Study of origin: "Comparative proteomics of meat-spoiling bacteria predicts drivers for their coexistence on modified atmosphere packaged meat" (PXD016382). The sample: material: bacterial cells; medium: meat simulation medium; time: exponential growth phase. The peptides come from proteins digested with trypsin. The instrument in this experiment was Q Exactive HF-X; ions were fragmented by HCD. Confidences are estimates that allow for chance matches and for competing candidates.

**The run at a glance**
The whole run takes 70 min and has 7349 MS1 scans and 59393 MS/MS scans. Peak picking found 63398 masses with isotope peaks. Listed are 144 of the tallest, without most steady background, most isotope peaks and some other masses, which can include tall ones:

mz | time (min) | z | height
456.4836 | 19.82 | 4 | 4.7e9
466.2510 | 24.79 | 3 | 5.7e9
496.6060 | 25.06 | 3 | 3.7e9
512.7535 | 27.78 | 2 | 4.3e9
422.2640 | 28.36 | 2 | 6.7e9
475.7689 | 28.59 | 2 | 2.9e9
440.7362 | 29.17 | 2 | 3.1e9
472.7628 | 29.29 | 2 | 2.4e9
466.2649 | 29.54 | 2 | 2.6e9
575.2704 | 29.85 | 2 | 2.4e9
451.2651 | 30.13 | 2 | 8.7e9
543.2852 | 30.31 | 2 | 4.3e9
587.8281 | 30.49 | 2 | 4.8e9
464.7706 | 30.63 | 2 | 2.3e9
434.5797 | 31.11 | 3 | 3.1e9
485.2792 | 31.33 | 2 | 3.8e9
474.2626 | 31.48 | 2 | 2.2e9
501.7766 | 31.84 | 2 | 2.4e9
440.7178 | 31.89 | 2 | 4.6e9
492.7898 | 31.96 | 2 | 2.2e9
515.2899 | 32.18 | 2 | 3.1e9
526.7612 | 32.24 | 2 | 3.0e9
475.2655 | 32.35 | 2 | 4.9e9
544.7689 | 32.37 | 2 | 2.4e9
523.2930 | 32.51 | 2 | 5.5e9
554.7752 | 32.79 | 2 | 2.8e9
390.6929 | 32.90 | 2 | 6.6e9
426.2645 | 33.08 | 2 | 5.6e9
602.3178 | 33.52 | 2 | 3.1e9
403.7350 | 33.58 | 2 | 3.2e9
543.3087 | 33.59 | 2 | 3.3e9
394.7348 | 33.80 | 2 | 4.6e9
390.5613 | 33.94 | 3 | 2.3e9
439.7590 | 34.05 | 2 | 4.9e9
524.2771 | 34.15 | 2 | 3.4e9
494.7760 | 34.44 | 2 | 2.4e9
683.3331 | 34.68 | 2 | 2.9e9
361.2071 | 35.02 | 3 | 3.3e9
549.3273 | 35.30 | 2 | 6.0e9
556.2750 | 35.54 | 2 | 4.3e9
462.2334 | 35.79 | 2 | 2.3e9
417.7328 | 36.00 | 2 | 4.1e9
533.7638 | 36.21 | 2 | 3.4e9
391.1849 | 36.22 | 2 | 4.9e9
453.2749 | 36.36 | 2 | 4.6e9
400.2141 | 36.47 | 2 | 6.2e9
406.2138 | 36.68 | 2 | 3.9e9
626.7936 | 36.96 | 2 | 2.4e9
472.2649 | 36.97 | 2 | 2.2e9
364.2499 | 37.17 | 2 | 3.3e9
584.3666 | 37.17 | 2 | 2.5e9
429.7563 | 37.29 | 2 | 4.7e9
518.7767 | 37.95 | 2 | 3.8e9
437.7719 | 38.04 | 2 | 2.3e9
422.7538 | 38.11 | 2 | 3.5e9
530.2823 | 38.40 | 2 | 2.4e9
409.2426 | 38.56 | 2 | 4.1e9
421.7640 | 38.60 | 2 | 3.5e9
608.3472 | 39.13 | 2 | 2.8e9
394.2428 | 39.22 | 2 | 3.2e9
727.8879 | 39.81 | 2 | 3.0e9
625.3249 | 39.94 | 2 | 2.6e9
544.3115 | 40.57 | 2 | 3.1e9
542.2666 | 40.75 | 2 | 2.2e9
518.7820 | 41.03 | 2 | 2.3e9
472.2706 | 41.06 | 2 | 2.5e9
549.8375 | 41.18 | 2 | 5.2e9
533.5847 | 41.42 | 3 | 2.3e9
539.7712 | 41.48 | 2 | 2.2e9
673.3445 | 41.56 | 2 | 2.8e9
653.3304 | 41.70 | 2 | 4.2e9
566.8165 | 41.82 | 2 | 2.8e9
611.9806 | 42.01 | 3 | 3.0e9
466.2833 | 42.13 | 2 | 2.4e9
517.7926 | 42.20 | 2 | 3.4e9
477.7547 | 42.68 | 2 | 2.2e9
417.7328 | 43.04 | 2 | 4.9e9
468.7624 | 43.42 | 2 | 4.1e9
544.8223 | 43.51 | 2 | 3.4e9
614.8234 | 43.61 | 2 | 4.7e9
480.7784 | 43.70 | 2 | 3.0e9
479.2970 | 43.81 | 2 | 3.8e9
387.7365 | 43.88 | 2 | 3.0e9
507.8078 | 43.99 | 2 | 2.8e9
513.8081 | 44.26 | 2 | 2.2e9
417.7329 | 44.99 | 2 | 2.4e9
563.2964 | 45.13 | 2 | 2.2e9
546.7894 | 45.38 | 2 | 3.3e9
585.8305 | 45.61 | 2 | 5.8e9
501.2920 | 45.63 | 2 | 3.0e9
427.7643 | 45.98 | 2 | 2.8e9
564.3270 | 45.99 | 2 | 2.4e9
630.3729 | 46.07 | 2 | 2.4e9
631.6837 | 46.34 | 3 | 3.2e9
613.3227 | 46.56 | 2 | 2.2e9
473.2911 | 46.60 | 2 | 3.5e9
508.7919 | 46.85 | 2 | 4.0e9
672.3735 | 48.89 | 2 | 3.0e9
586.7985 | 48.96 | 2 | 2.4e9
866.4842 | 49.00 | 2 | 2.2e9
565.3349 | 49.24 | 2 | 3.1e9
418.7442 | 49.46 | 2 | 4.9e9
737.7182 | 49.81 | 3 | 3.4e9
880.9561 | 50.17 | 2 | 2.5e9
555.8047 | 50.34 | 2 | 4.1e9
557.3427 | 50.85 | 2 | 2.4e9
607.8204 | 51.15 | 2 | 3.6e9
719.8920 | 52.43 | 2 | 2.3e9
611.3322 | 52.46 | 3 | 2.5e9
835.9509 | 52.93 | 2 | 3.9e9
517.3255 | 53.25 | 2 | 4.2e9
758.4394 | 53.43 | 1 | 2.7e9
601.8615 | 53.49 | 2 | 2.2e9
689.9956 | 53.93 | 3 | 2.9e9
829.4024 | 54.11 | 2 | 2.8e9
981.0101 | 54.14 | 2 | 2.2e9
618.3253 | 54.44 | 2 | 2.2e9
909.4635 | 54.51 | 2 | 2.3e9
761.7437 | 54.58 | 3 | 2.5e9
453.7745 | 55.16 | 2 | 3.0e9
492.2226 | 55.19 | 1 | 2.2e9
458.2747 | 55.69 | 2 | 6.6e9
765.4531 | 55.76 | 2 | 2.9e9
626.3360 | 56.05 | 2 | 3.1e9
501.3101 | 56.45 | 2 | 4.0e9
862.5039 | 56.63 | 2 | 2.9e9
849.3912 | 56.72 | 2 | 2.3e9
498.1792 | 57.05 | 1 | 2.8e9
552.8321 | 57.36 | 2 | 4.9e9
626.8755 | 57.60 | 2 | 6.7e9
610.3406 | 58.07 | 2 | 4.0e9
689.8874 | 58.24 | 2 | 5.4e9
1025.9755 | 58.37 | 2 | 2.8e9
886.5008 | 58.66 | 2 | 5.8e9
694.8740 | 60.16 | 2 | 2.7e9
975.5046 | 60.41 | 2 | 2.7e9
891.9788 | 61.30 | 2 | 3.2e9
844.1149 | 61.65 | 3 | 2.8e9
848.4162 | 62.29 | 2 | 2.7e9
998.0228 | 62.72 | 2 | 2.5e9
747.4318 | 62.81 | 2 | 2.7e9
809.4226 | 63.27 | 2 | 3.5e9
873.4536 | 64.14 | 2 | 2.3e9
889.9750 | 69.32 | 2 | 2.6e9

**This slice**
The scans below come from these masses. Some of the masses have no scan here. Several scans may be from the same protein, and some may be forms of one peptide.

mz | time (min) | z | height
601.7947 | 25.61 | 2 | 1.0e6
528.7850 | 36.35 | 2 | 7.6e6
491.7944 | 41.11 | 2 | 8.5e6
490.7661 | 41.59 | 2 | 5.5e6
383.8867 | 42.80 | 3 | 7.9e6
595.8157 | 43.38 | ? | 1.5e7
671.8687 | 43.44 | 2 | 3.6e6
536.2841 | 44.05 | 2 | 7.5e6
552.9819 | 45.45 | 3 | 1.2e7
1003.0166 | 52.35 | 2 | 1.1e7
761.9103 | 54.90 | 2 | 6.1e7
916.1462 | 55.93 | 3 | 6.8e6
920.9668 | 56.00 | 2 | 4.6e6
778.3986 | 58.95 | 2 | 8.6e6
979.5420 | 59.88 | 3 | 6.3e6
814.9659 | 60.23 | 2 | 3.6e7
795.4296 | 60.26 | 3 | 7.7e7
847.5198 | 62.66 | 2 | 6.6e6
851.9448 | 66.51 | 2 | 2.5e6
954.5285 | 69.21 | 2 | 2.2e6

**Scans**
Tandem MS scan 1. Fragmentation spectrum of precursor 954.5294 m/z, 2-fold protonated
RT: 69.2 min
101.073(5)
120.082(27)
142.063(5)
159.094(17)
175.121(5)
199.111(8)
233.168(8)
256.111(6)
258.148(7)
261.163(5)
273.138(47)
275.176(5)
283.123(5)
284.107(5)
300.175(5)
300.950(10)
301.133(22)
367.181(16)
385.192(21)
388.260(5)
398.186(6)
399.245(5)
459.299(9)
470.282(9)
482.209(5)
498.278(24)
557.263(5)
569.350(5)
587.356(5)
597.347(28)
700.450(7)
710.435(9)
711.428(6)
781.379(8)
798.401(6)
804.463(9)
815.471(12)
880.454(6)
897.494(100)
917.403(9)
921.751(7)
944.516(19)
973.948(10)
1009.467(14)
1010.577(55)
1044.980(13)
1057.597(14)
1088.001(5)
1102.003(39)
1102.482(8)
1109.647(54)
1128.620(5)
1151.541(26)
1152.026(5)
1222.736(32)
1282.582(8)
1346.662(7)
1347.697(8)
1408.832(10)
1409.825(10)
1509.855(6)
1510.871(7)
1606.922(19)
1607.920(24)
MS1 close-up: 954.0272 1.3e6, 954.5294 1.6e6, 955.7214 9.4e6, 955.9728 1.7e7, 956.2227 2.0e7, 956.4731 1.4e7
Call: NWPTWLVIPSYIVYR at M+1 (0.99)
From: LacI family DNA-binding transcriptional regulator (C122C_0862, A0A9Q3XUH7)
Ion assignments:
  897.49 y7
  1010.58 y8
  1109.65 y9
  273.14 a2
  1222.74 y10
  597.35 PTWLV internal
  498.28 PTWL internal
  1607.92 y13 isotope
  301.13 b2
  385.19 WPT internal
  1606.92 y13
  159.09 W immonium
  367.18 WPT-H2O internal
  710.44 PTWLVI internal
  199.11 PT internal
  781.38 b6-NH3
  1510.87 y12 isotope
  398.19 b3
  880.45 b7-NH3
  1509.86 y12
  798.40 b6
  175.12 y1
  399.25 WLV internal
  482.21 b4-NH3
  284.11 b2-NH3
  283.12 b2-H2O
  300.18 WL internal

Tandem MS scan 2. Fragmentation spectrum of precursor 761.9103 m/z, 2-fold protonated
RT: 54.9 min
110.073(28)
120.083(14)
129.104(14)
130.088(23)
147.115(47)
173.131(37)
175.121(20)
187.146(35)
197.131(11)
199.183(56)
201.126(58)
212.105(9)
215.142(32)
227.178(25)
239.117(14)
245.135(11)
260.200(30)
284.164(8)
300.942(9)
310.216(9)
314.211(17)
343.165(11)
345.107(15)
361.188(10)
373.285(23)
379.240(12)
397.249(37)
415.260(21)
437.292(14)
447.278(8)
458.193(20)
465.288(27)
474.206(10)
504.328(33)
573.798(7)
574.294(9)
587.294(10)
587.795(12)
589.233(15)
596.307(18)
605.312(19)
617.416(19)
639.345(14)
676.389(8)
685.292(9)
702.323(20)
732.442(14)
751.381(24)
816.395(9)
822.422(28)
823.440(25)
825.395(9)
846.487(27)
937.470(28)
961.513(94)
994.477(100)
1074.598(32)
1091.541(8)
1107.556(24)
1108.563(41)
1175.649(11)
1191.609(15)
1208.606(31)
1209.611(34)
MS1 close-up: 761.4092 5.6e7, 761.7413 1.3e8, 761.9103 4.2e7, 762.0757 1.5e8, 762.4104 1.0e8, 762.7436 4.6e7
Call: SIITLGDAGSFVADR at M+1 (0.99)
From: Ribokinase (rbsK, A0ABM9UYE5)
Ion assignments:
  994.48 y10
  201.13 b2
  1108.56 y11 isotope
  397.25 b4-H2O
  173.13 a2
  1209.61 y12 isotope
  1208.61 y12
  822.42 y8
  751.38 y7
  1107.56 y11
  415.26 b4
  175.12 y1
  314.21 b3
  120.08 F immonium
  361.19 y3

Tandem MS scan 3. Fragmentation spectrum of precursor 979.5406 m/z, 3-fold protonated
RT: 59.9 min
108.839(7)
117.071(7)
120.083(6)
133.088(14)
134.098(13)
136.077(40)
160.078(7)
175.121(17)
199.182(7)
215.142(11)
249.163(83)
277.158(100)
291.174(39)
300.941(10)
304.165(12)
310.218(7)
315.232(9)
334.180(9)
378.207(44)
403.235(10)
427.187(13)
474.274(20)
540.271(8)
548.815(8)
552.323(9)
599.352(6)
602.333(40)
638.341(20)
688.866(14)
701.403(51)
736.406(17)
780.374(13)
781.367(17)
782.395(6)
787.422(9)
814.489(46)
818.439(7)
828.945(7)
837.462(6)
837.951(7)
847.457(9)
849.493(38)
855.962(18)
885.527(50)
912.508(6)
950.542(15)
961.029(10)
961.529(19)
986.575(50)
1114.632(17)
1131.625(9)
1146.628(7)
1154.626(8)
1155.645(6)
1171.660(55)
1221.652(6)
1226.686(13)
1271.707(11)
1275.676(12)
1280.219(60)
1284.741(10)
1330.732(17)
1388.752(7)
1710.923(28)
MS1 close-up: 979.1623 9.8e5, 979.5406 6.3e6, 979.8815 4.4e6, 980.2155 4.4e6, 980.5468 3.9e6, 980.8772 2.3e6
Call: YLTPSLTTVHIPAEEIGQTALVQAVER (0.99)
From: LacI family DNA-binding transcriptional regulator (C122C_0862, A0A9Q3XUH7)
Ion assignments:
  277.16 b2
  249.16 a2
  1280.22 y24++
  1171.66 y11
  701.40 y6
  885.53 y8
  986.58 y9
  814.49 y7
  378.21 b3
  136.08 Y immonium
  602.33 y5
  1710.92 y16
  474.27 y4
  855.96 y16++
  1114.63 y10
  1330.73 y25++
  175.12 y1
  1226.69 b11
  427.19 PAEE internal
  304.17 y2
  215.14 LT internal
  403.24 y3
  1284.74 y12
  847.46 y16-NH3++
  1131.63 y21++
  1154.63 y11-NH3
  540.27 PAEEI internal
  548.82 y10-H2O++
  912.51 y17++
  599.35 PSLTTV internal

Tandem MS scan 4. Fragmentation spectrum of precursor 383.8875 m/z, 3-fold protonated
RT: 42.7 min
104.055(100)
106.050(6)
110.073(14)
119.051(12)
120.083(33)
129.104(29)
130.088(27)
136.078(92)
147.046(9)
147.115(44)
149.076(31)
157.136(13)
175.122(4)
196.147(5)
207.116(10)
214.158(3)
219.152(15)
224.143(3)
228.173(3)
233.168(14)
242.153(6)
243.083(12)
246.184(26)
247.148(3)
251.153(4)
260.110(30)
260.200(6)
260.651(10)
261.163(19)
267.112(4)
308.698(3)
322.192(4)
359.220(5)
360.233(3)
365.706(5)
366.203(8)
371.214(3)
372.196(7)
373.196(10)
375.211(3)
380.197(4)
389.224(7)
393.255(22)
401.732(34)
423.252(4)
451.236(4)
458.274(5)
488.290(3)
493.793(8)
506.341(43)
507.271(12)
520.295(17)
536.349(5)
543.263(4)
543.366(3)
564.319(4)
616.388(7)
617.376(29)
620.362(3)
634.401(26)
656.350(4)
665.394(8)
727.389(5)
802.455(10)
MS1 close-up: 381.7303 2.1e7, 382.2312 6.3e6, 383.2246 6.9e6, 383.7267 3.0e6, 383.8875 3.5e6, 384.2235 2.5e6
Call: YAIHELYLK (0.99)
From: LacI family DNA-binding transcriptional regulator (C122C_0862, A0A9Q3XUH7)
Ion assignments:
  136.08 Y immonium
  147.12 y1
  401.73 y6++
  129.10 y1-H2O
  130.09 y1-NH3
  110.07 H immonium
  802.46 y6
  207.12 a2
  493.79 y8++
  665.39 y5
  260.20 y2
  458.27 y7++
  727.39 b6
  536.35 y4
  322.19 AIH internal
  451.24 AIHE internal
  543.26 HELY internal
  380.20 IHE internal

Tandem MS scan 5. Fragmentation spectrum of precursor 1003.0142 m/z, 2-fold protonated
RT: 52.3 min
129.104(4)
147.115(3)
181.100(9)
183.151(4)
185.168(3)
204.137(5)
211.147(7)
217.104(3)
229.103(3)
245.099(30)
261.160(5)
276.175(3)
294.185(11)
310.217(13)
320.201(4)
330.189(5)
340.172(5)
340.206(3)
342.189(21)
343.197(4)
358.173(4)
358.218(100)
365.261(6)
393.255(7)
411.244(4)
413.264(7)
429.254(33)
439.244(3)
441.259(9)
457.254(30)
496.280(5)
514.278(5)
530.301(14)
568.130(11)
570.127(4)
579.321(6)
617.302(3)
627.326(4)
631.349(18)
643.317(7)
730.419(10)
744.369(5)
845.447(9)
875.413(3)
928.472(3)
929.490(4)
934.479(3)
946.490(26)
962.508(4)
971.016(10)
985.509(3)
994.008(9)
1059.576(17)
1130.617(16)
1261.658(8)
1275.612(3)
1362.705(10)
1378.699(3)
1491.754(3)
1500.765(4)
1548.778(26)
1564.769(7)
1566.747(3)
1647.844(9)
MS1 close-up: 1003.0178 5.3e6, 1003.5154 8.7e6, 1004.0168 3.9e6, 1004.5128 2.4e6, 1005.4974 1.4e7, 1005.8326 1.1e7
Call: M(ox)PLVGETMALTDVTTAPGGK (0.99)
From: Ribokinase (rbsK, A0ABM9UYE5)
Ion assignments:
  429.25 y5
  457.25 b4
  245.10 b2
  946.49 y10
  1548.78 y16
  631.35 y7
  1059.58 y11
  1130.62 y12
  530.30 y6
  310.22 PLV internal
  294.19 b3-CH4SO
  971.02 p-CH4SO++
  1362.71 y14
  730.42 y8
  845.45 y9
  1647.84 y17
  994.01 p-H2O++
  181.10 b2-CH4SO
  1261.66 y13
  211.15 PL internal
  393.26 b4-CH4SO
  643.32 b6
  579.32 b6-CH4SO
  261.16 y3
  204.14 y2
  330.19 a3
  744.37 b7
  340.17 b3-H2O
  496.28 PLVGE internal
  514.28 b5
  183.15 PL-CO internal
  129.10 y1-H2O
  929.49 y19++
  217.10 a2
  875.41 b8
  1491.75 y15
  147.12 y1
  439.24 b4-H2O
  1275.61 b12

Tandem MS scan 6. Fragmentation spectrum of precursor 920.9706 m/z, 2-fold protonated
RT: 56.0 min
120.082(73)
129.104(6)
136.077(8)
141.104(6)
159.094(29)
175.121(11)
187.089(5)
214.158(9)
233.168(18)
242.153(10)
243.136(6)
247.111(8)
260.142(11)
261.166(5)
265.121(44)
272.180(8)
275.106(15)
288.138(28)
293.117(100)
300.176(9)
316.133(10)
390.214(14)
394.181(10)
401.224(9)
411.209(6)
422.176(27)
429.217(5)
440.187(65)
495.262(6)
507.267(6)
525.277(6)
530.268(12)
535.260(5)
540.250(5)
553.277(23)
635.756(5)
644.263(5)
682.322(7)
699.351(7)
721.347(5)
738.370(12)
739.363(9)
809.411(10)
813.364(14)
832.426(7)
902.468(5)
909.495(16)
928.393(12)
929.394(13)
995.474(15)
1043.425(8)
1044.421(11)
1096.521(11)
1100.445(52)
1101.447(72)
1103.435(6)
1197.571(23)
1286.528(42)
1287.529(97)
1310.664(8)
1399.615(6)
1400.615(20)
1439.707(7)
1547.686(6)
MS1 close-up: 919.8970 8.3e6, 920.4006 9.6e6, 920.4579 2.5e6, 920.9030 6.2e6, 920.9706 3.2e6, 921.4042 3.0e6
Call: TWLEITTGEAPYMATR at M+1 (0.99)
From: Restriction endonuclease (KII88_09175, A0AB35G210)
Ion assignments:
  159.09 W immonium
  288.14 b2
  1197.57 y11
  995.47 y9
  530.27 b4
  738.37 y6
  260.14 a2
  175.12 y1
  1096.52 y10
  809.41 y7
  401.22 b3
  1310.66 y12
  136.08 Y immonium
  1439.71 y13
  902.47 b8
  540.25 y10-NH3++
  721.35 y6-NH3

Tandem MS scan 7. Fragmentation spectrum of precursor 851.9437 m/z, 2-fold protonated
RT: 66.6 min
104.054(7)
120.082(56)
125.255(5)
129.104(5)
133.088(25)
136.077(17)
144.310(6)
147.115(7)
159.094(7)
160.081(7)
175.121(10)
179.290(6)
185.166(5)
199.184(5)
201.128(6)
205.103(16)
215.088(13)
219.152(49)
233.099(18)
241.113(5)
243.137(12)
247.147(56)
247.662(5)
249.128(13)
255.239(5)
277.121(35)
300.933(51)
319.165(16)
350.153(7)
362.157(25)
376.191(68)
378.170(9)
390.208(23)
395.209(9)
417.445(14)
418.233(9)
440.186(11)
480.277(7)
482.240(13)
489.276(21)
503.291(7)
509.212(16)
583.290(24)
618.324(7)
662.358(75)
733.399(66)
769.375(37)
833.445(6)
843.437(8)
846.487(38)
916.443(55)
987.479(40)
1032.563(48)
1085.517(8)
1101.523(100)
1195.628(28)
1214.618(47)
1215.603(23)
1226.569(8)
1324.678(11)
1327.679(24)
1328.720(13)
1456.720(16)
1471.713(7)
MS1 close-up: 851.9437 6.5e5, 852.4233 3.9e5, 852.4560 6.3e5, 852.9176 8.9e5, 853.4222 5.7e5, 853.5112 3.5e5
Call: VFELLNAFWTSGYR (0.99)
From: LacI family DNA-binding transcriptional regulator (C122C_0862, A0A9Q3XUH7)
Ion assignments:
  1101.52 y9
  376.19 b3
  247.15 b2
  120.08 F immonium
  916.44 y7
  219.15 a2
  1214.62 y10
  987.48 y8
  769.38 y6
  277.12 FE internal
  583.29 y5
  390.21 FEL internal
  489.28 b4
  136.08 Y immonium
  482.24 y4
  249.13 FE-CO internal
  243.14 EL internal
  175.12 y1
  395.21 y3
  843.44 p-NH3++
  503.29 FELL internal
  159.09 W immonium
Likely also present: MTFEYWLAPFVGDK (2+, m/z 852.42): y1 147.12, b2 233.10, y3 319.17, y4 418.23, b4 509.21, y6 662.36, y7 733.40, y8 846.49, y9 1032.56, y10 1195.63, y11 1324.68

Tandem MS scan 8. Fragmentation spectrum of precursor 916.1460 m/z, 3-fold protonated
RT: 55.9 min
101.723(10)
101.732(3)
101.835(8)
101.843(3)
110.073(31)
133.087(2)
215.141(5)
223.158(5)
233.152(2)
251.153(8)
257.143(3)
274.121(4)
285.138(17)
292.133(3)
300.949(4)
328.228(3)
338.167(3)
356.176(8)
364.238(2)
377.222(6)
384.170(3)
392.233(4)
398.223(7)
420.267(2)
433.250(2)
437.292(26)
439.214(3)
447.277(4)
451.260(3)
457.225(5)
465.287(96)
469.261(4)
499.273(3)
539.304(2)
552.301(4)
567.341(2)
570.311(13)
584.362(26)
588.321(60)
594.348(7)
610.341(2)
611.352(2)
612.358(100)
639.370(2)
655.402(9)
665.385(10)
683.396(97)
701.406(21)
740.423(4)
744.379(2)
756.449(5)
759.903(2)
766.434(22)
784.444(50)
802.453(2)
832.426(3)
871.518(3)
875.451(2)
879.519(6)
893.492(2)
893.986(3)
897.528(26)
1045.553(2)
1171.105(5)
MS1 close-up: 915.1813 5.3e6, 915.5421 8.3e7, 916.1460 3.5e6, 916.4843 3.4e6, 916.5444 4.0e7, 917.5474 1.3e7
Call: no reliable match

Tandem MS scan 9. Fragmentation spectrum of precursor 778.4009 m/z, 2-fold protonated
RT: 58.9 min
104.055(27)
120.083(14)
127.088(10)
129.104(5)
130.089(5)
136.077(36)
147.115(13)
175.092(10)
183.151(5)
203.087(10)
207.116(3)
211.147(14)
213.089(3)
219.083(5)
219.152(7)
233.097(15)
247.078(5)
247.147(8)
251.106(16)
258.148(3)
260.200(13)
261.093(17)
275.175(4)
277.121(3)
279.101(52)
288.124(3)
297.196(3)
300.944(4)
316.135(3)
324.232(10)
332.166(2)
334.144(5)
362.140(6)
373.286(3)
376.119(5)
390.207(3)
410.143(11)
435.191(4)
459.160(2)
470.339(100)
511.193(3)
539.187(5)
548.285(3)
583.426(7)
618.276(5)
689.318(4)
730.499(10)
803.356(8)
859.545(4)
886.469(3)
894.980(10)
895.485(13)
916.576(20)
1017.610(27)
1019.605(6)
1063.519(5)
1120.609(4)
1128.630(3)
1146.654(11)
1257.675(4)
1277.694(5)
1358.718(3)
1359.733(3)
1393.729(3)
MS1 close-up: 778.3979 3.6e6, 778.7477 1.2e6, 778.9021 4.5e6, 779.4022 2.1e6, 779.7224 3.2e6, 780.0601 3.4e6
Call: YDMETGEFIPLIK (0.99)
From: Restriction endonuclease (KII88_09175, A0AB35G210)
Ion assignments:
  470.34 y4
  279.10 b2
  136.08 Y immonium
  104.06 M immonium
  1017.61 y9
  261.09 b2-H2O
  251.11 a2
  120.08 F immonium
  211.15 IP internal
  260.20 y2
  147.12 y1
  410.14 b3
  1146.65 y10
  324.23 IPL internal
  730.50 y6
  583.43 y5
  362.14 MET internal
  539.19 b4
  183.15 IP-CO internal
  219.08 DM-CO internal
  130.09 y1-NH3
  247.08 DM internal
  334.14 GEF internal
  1277.69 y11
  376.12 DME internal
  129.10 y1-H2O
  435.19 TGEF internal
  859.55 y7
  316.14 GEF-H2O internal
  277.12 EF internal
  288.12 ETG internal
  390.21 EFI internal
  511.19 a4
  373.29 y3

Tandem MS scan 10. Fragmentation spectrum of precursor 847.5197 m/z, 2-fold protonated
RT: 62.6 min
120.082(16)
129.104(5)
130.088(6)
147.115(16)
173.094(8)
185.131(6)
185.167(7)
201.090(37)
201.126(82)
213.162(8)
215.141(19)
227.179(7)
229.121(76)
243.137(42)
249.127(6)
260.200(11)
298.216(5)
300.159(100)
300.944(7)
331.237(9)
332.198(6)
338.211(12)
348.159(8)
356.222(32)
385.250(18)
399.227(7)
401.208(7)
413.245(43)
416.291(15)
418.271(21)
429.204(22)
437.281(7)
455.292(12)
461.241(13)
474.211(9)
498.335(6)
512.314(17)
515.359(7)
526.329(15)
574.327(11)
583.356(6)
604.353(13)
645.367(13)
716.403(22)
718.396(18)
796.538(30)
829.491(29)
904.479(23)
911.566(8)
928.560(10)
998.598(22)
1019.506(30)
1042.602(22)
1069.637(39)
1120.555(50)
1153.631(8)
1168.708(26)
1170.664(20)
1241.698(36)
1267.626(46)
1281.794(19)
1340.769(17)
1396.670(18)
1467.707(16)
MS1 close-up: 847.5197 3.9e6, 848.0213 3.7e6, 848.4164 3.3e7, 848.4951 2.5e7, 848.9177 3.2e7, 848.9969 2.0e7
Call: IDAILVASDPLAVGVLK (0.99)
From: a variant or close relative of LacI family DNA-binding transcriptional regulator (C122C_0862, A0A9Q3XUH7)
Ion assignments:
  300.16 b3
  201.13 a2
  229.12 b2
  413.25 b4
  1069.64 y11
  796.54 y8
  1168.71 y12
  998.60 y10
  1281.79 y13
  385.25 a4
  147.12 y1
  526.33 b5
  416.29 y4
  260.20 y2
  911.57 y9
  213.16 LV internal
  185.17 LV-CO internal
  515.36 y5
  227.18 IL internal
  130.09 y1-NH3
  498.34 y5-NH3
  185.13 AI internal
  129.10 y1-H2O
  298.22 AIL internal
Likely also present: DIAEFTDWNWSALK (2+, m/z 848.42): y3 331.24, y4 418.27, b4 429.20, y5 604.35, y6 718.40, y7 904.48, y8 1019.51, y9 1120.56, y10 1267.63, y11 1396.67, y12 1467.71

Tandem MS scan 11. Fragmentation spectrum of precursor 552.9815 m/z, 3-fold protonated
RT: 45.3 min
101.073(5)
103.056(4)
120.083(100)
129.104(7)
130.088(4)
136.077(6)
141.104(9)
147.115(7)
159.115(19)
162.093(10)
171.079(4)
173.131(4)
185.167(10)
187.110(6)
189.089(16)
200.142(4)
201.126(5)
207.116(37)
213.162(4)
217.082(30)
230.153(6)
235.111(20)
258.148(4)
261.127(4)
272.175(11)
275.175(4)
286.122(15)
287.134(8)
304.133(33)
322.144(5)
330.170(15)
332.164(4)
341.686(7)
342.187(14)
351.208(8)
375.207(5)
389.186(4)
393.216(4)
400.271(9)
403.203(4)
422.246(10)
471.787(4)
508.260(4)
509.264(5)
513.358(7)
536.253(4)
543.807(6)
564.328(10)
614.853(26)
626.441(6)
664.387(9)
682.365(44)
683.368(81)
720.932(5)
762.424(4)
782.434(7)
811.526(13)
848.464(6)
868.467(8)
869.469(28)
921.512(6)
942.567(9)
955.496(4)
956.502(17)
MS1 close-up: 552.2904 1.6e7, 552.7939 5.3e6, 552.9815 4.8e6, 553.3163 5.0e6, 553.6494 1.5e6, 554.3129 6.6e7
Call: SELVTGQMGQIIKPR (0.99)
From: Restriction endonuclease (KII88_09175, A0AB35G210)
Ion assignments:
  217.08 b2
  614.85 y11++
  189.09 a2
  330.17 b3
  811.53 y7
  272.18 y2
  564.33 y10++
  942.57 y8
  400.27 y3
  664.39 y12++
  513.36 y4
  626.44 y5
  101.07 Q immonium
  720.93 y13++
  258.15 VTG internal
  471.79 y8++
Likely also present: FSSVPYAGFK (2+, m/z 551.79): y1 147.12, b2 235.11, b3 322.14, y3 351.21, y4 422.25, y6 682.37, y8 868.47, y9 955.50

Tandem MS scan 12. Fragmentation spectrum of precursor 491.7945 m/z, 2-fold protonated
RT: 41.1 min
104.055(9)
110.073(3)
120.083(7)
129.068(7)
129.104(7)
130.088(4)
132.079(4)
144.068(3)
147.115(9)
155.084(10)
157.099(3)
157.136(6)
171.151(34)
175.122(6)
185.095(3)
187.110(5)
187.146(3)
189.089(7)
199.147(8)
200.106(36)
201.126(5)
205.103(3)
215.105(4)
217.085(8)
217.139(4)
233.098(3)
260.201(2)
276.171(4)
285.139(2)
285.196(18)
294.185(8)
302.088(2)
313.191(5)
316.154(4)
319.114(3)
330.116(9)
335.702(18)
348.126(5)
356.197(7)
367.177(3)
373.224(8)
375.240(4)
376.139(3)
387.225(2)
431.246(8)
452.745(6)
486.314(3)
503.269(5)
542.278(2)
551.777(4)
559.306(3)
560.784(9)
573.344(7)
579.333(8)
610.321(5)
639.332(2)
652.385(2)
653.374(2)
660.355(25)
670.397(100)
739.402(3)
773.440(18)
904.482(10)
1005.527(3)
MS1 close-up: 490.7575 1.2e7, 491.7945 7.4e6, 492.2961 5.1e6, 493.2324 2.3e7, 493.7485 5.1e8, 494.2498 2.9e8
Call: AGAIPSIPTR (0.99)
From: Ribokinase (rbsK, A0ABM9UYE5)
Ion assignments:
  670.40 y6
  200.11 b3
  285.20 a4
  335.70 y6++
  373.22 y3
  129.07 b2
  573.34 y5
  356.20 y3-NH3
  175.12 y1
  313.19 b4
  276.17 y2
  486.31 y4
  653.37 y6-NH3
  652.39 y6-H2O

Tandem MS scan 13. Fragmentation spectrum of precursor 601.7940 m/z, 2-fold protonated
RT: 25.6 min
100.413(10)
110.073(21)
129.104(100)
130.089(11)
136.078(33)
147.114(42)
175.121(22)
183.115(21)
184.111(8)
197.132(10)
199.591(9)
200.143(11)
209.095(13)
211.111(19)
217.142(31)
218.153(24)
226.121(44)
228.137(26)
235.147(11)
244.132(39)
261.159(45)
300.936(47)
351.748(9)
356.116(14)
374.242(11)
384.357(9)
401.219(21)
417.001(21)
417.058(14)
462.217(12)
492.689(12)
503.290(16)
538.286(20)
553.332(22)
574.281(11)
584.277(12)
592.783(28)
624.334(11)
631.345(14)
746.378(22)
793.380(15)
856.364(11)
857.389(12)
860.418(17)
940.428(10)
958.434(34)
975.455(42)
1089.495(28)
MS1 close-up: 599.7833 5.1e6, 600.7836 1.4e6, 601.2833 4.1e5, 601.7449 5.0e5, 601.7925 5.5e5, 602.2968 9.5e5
Call: LNDNDQEINK (0.99)
From: Restriction endonuclease (KII88_09175, A0AB35G210)
Ion assignments:
  129.10 y1-H2O
  261.16 y2
  147.11 y1
  975.46 y8
  244.13 y2-NH3
  958.43 y8-NH3
  592.78 p-H2O++
  1089.50 y9
  228.14 b2
  746.38 y6
  211.11 b2-NH3
  860.42 y7
  503.29 y4
  631.35 y5
  130.09 y1-NH3
  374.24 y3
  200.14 a2

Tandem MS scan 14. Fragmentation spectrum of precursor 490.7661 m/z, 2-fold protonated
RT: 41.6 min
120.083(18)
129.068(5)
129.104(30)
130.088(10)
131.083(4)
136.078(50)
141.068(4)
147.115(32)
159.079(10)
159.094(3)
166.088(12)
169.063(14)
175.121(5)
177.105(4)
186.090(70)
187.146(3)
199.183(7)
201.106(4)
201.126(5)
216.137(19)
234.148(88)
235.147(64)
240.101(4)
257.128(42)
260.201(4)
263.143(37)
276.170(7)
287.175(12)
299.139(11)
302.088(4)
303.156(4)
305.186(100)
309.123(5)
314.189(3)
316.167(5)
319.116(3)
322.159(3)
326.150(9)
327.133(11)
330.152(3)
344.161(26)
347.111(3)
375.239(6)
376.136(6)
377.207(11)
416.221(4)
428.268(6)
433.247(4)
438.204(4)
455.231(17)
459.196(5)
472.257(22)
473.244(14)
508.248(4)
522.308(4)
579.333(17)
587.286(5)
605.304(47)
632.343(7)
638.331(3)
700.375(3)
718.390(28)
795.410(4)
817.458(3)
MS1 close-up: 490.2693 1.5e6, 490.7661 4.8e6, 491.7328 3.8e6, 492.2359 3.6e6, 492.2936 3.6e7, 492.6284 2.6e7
Call: YVIPMTEK (0.99)
From: Restriction endonuclease (KII88_09175, A0AB35G210)
Ion assignments:
  235.15 a2
  136.08 Y immonium
  605.30 y5
  263.14 b2
  147.12 y1
  129.10 y1-H2O
  718.39 y6
  377.21 y3
  130.09 y1-NH3
  459.20 PMTE internal
  303.16 y5++
  508.25 y4
  330.15 PMT internal
  817.46 y7
  700.38 y6-H2O

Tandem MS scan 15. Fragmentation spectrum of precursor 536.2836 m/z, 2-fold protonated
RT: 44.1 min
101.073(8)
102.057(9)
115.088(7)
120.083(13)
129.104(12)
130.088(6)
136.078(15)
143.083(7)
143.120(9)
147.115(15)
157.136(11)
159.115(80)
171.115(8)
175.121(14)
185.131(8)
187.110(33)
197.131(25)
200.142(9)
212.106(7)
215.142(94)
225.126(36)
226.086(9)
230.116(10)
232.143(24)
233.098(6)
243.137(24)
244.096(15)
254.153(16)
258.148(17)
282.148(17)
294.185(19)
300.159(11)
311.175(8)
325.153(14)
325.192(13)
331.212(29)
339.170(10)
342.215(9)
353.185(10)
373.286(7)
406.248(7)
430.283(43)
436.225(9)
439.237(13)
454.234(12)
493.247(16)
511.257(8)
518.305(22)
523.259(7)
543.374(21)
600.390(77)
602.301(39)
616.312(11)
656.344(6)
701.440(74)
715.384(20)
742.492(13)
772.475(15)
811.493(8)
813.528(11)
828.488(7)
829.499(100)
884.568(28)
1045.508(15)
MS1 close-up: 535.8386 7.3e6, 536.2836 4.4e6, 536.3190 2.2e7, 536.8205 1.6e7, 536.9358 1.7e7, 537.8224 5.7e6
Call: ENLLYTYR (0.90)
From: Restriction endonuclease (KII88_09175, A0AB35G210)
Ion assignments:
  602.30 y4
  715.38 y5
  244.10 b2
  136.08 Y immonium
  175.12 y1
  439.24 y3
  339.17 b3-H2O
  226.09 b2-H2O
  102.06 a1
Likely also present: ELGATGLVVGR (2+, m/z 536.32): y2 232.14, b2 243.14, b3 300.16, y3 331.21, y4 430.28, y6 600.39, y7 701.44, y8 772.48, y9 829.50

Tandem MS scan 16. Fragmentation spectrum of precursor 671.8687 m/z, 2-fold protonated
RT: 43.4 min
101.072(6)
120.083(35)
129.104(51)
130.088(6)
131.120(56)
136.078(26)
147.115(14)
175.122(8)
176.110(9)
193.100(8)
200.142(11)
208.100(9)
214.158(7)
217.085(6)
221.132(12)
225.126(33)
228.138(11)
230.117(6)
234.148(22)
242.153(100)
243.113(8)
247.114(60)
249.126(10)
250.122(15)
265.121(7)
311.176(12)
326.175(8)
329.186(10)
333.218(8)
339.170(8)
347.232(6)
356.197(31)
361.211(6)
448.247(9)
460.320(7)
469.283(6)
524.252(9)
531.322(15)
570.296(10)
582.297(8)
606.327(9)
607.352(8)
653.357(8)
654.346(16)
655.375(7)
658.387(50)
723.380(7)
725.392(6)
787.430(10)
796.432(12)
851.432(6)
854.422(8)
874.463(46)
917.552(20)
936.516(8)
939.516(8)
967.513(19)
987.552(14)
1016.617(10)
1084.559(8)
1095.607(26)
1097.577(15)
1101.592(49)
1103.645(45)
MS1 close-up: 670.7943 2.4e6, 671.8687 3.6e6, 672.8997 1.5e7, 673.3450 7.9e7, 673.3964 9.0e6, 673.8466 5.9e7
Call: LQNLSEPLDVSK (0.90)
From: LacI family DNA-binding transcriptional regulator (C122C_0862, A0A9Q3XUH7)
Ion assignments:
  242.15 b2
  129.10 y1-H2O
  658.39 y6
  1101.59 y10
  874.46 y8
  225.13 b2-NH3
  356.20 b3
  234.15 y2
  147.12 y1
  987.55 y9
  787.43 y7
  606.33 y11-H2O++
  448.25 y4
  326.18 PLD internal
  333.22 y3
  339.17 b3-NH3
  1084.56 y10-NH3
  214.16 a2
  130.09 y1-NH3
  101.07 Q immonium
  469.28 b4

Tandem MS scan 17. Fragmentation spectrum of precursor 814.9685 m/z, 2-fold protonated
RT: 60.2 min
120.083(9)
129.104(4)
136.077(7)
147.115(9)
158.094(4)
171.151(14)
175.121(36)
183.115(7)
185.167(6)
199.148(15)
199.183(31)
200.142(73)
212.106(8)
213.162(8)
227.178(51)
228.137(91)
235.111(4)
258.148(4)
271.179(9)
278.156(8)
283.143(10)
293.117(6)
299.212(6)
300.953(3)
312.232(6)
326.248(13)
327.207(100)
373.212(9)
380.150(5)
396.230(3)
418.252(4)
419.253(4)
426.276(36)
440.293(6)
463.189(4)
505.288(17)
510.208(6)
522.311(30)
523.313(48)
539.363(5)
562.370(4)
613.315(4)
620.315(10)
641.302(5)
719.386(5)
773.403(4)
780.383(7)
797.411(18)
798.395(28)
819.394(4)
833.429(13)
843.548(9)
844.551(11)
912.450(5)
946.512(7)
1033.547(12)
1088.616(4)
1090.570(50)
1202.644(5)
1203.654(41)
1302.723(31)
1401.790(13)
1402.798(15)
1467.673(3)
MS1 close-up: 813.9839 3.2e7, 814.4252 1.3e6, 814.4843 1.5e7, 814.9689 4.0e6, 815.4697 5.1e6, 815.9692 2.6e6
Call: NIVVLGSLNVDNIMK (0.99)
From: Ribokinase (rbsK, A0ABM9UYE5)
Ion assignments:
  327.21 b3
  228.14 b2
  200.14 a2
  1090.57 y10
  1203.65 y11
  426.28 b4
  1302.72 y12
  505.29 y4
  1402.80 y13 isotope
  199.15 VV internal
  171.15 VV-CO internal
  1401.79 y13
  833.43 y7
  1033.55 y9
  620.32 y5
  147.12 y1
  278.16 y2
  213.16 IV internal
  946.51 y8
  185.17 IV-CO internal
  299.21 a3
  312.23 IVV internal
  719.39 y6
  539.36 b5
  129.10 y1-H2O
  258.15 LGS internal

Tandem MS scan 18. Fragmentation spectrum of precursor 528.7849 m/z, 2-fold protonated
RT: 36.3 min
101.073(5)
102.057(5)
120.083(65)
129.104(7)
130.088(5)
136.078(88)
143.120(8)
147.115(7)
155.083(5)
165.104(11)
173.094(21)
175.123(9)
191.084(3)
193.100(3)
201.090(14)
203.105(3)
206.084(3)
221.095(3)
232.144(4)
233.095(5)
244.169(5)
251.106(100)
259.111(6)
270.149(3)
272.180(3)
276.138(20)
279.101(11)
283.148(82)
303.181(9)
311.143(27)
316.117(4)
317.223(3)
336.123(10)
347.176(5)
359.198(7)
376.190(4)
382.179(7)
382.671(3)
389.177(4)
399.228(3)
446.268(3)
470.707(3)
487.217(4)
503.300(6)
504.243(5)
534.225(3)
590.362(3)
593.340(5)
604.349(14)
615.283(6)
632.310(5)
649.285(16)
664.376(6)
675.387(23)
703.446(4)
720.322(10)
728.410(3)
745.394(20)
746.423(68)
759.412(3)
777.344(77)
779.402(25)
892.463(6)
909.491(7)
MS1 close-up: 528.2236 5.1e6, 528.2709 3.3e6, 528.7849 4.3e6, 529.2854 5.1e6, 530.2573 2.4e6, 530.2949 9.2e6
Call: FYAATSQIR (0.99)
From: Restriction endonuclease (KII88_09175, A0AB35G210)
Ion assignments:
  136.08 Y immonium
  283.15 a2
  746.42 y7
  120.08 F immonium
  311.14 b2
  675.39 y6
  173.09 AT internal
  604.35 y5
  175.12 y1
  382.18 b3
  909.49 y8
  892.46 y8-NH3
  503.30 y4
  101.07 Q immonium
  155.08 AT-H2O internal
  728.41 y7-H2O

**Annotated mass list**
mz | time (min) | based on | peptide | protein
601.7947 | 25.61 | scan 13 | LNDNDQEINK | Restriction endonuclease (A0AB35G210)
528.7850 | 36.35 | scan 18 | FYAATSQIR | Restriction endonuclease (A0AB35G210)
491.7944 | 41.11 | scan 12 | AGAIPSIPTR | rbsK
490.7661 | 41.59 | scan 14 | YVIPMTEK | Restriction endonuclease (A0AB35G210)
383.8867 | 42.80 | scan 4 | YAIHELYLK | LacI family DNA-binding transcriptional regulator (A0A9Q3XUH7)
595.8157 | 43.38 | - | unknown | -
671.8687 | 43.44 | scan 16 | LQNLSEPLDVSK | LacI family DNA-binding transcriptional regulator (A0A9Q3XUH7)
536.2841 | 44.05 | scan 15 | ENLLYTYR | Restriction endonuclease (A0AB35G210)
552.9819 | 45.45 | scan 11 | SELVTGQMGQIIKPR | Restriction endonuclease (A0AB35G210)
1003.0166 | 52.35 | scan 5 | M(ox)PLVGETMALTDVTTAPGGK | rbsK
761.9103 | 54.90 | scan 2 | SIITLGDAGSFVADR at M+1 | rbsK
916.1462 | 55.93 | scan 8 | unknown | -
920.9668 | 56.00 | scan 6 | TWLEITTGEAPYMATR at M+1 | Restriction endonuclease (A0AB35G210)
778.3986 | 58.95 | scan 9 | YDMETGEFIPLIK | Restriction endonuclease (A0AB35G210)
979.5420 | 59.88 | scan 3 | YLTPSLTTVHIPAEEIGQTALVQAVER | LacI family DNA-binding transcriptional regulator (A0A9Q3XUH7)
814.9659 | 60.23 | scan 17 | NIVVLGSLNVDNIMK | rbsK
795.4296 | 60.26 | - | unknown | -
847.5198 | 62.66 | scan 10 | IDAILVASDPLAVGVLK | a variant or close relative of LacI family DNA-binding transcriptional regulator (A0A9Q3XUH7)
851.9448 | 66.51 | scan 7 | VFELLNAFWTSGYR | LacI family DNA-binding transcriptional regulator (A0A9Q3XUH7)
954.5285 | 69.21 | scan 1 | NWPTWLVIPSYIVYR at M+1 | LacI family DNA-binding transcriptional regulator (A0A9Q3XUH7)

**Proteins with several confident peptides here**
- Scans 1, 3, 4, 7, 10 and 16: 6 peptides of LacI family DNA-binding transcriptional regulator (C122C_0862, A0A9Q3XUH7) or of its close relatives.
- Scans 2, 5, 12 and 17: 4 peptides of Ribokinase (rbsK, A0ABM9UYE5). These scans cover residues 4-18, 22-41, 218-232 and 288-297 of its 303 residues.
- Scans 6, 9, 11, 13, 14, 15 and 18: 7 peptides of Restriction endonuclease (KII88_09175, A0AB35G210). These scans cover residues 3-12, 63-86, 134-162, 210-217 and 252-259 of its 306 residues.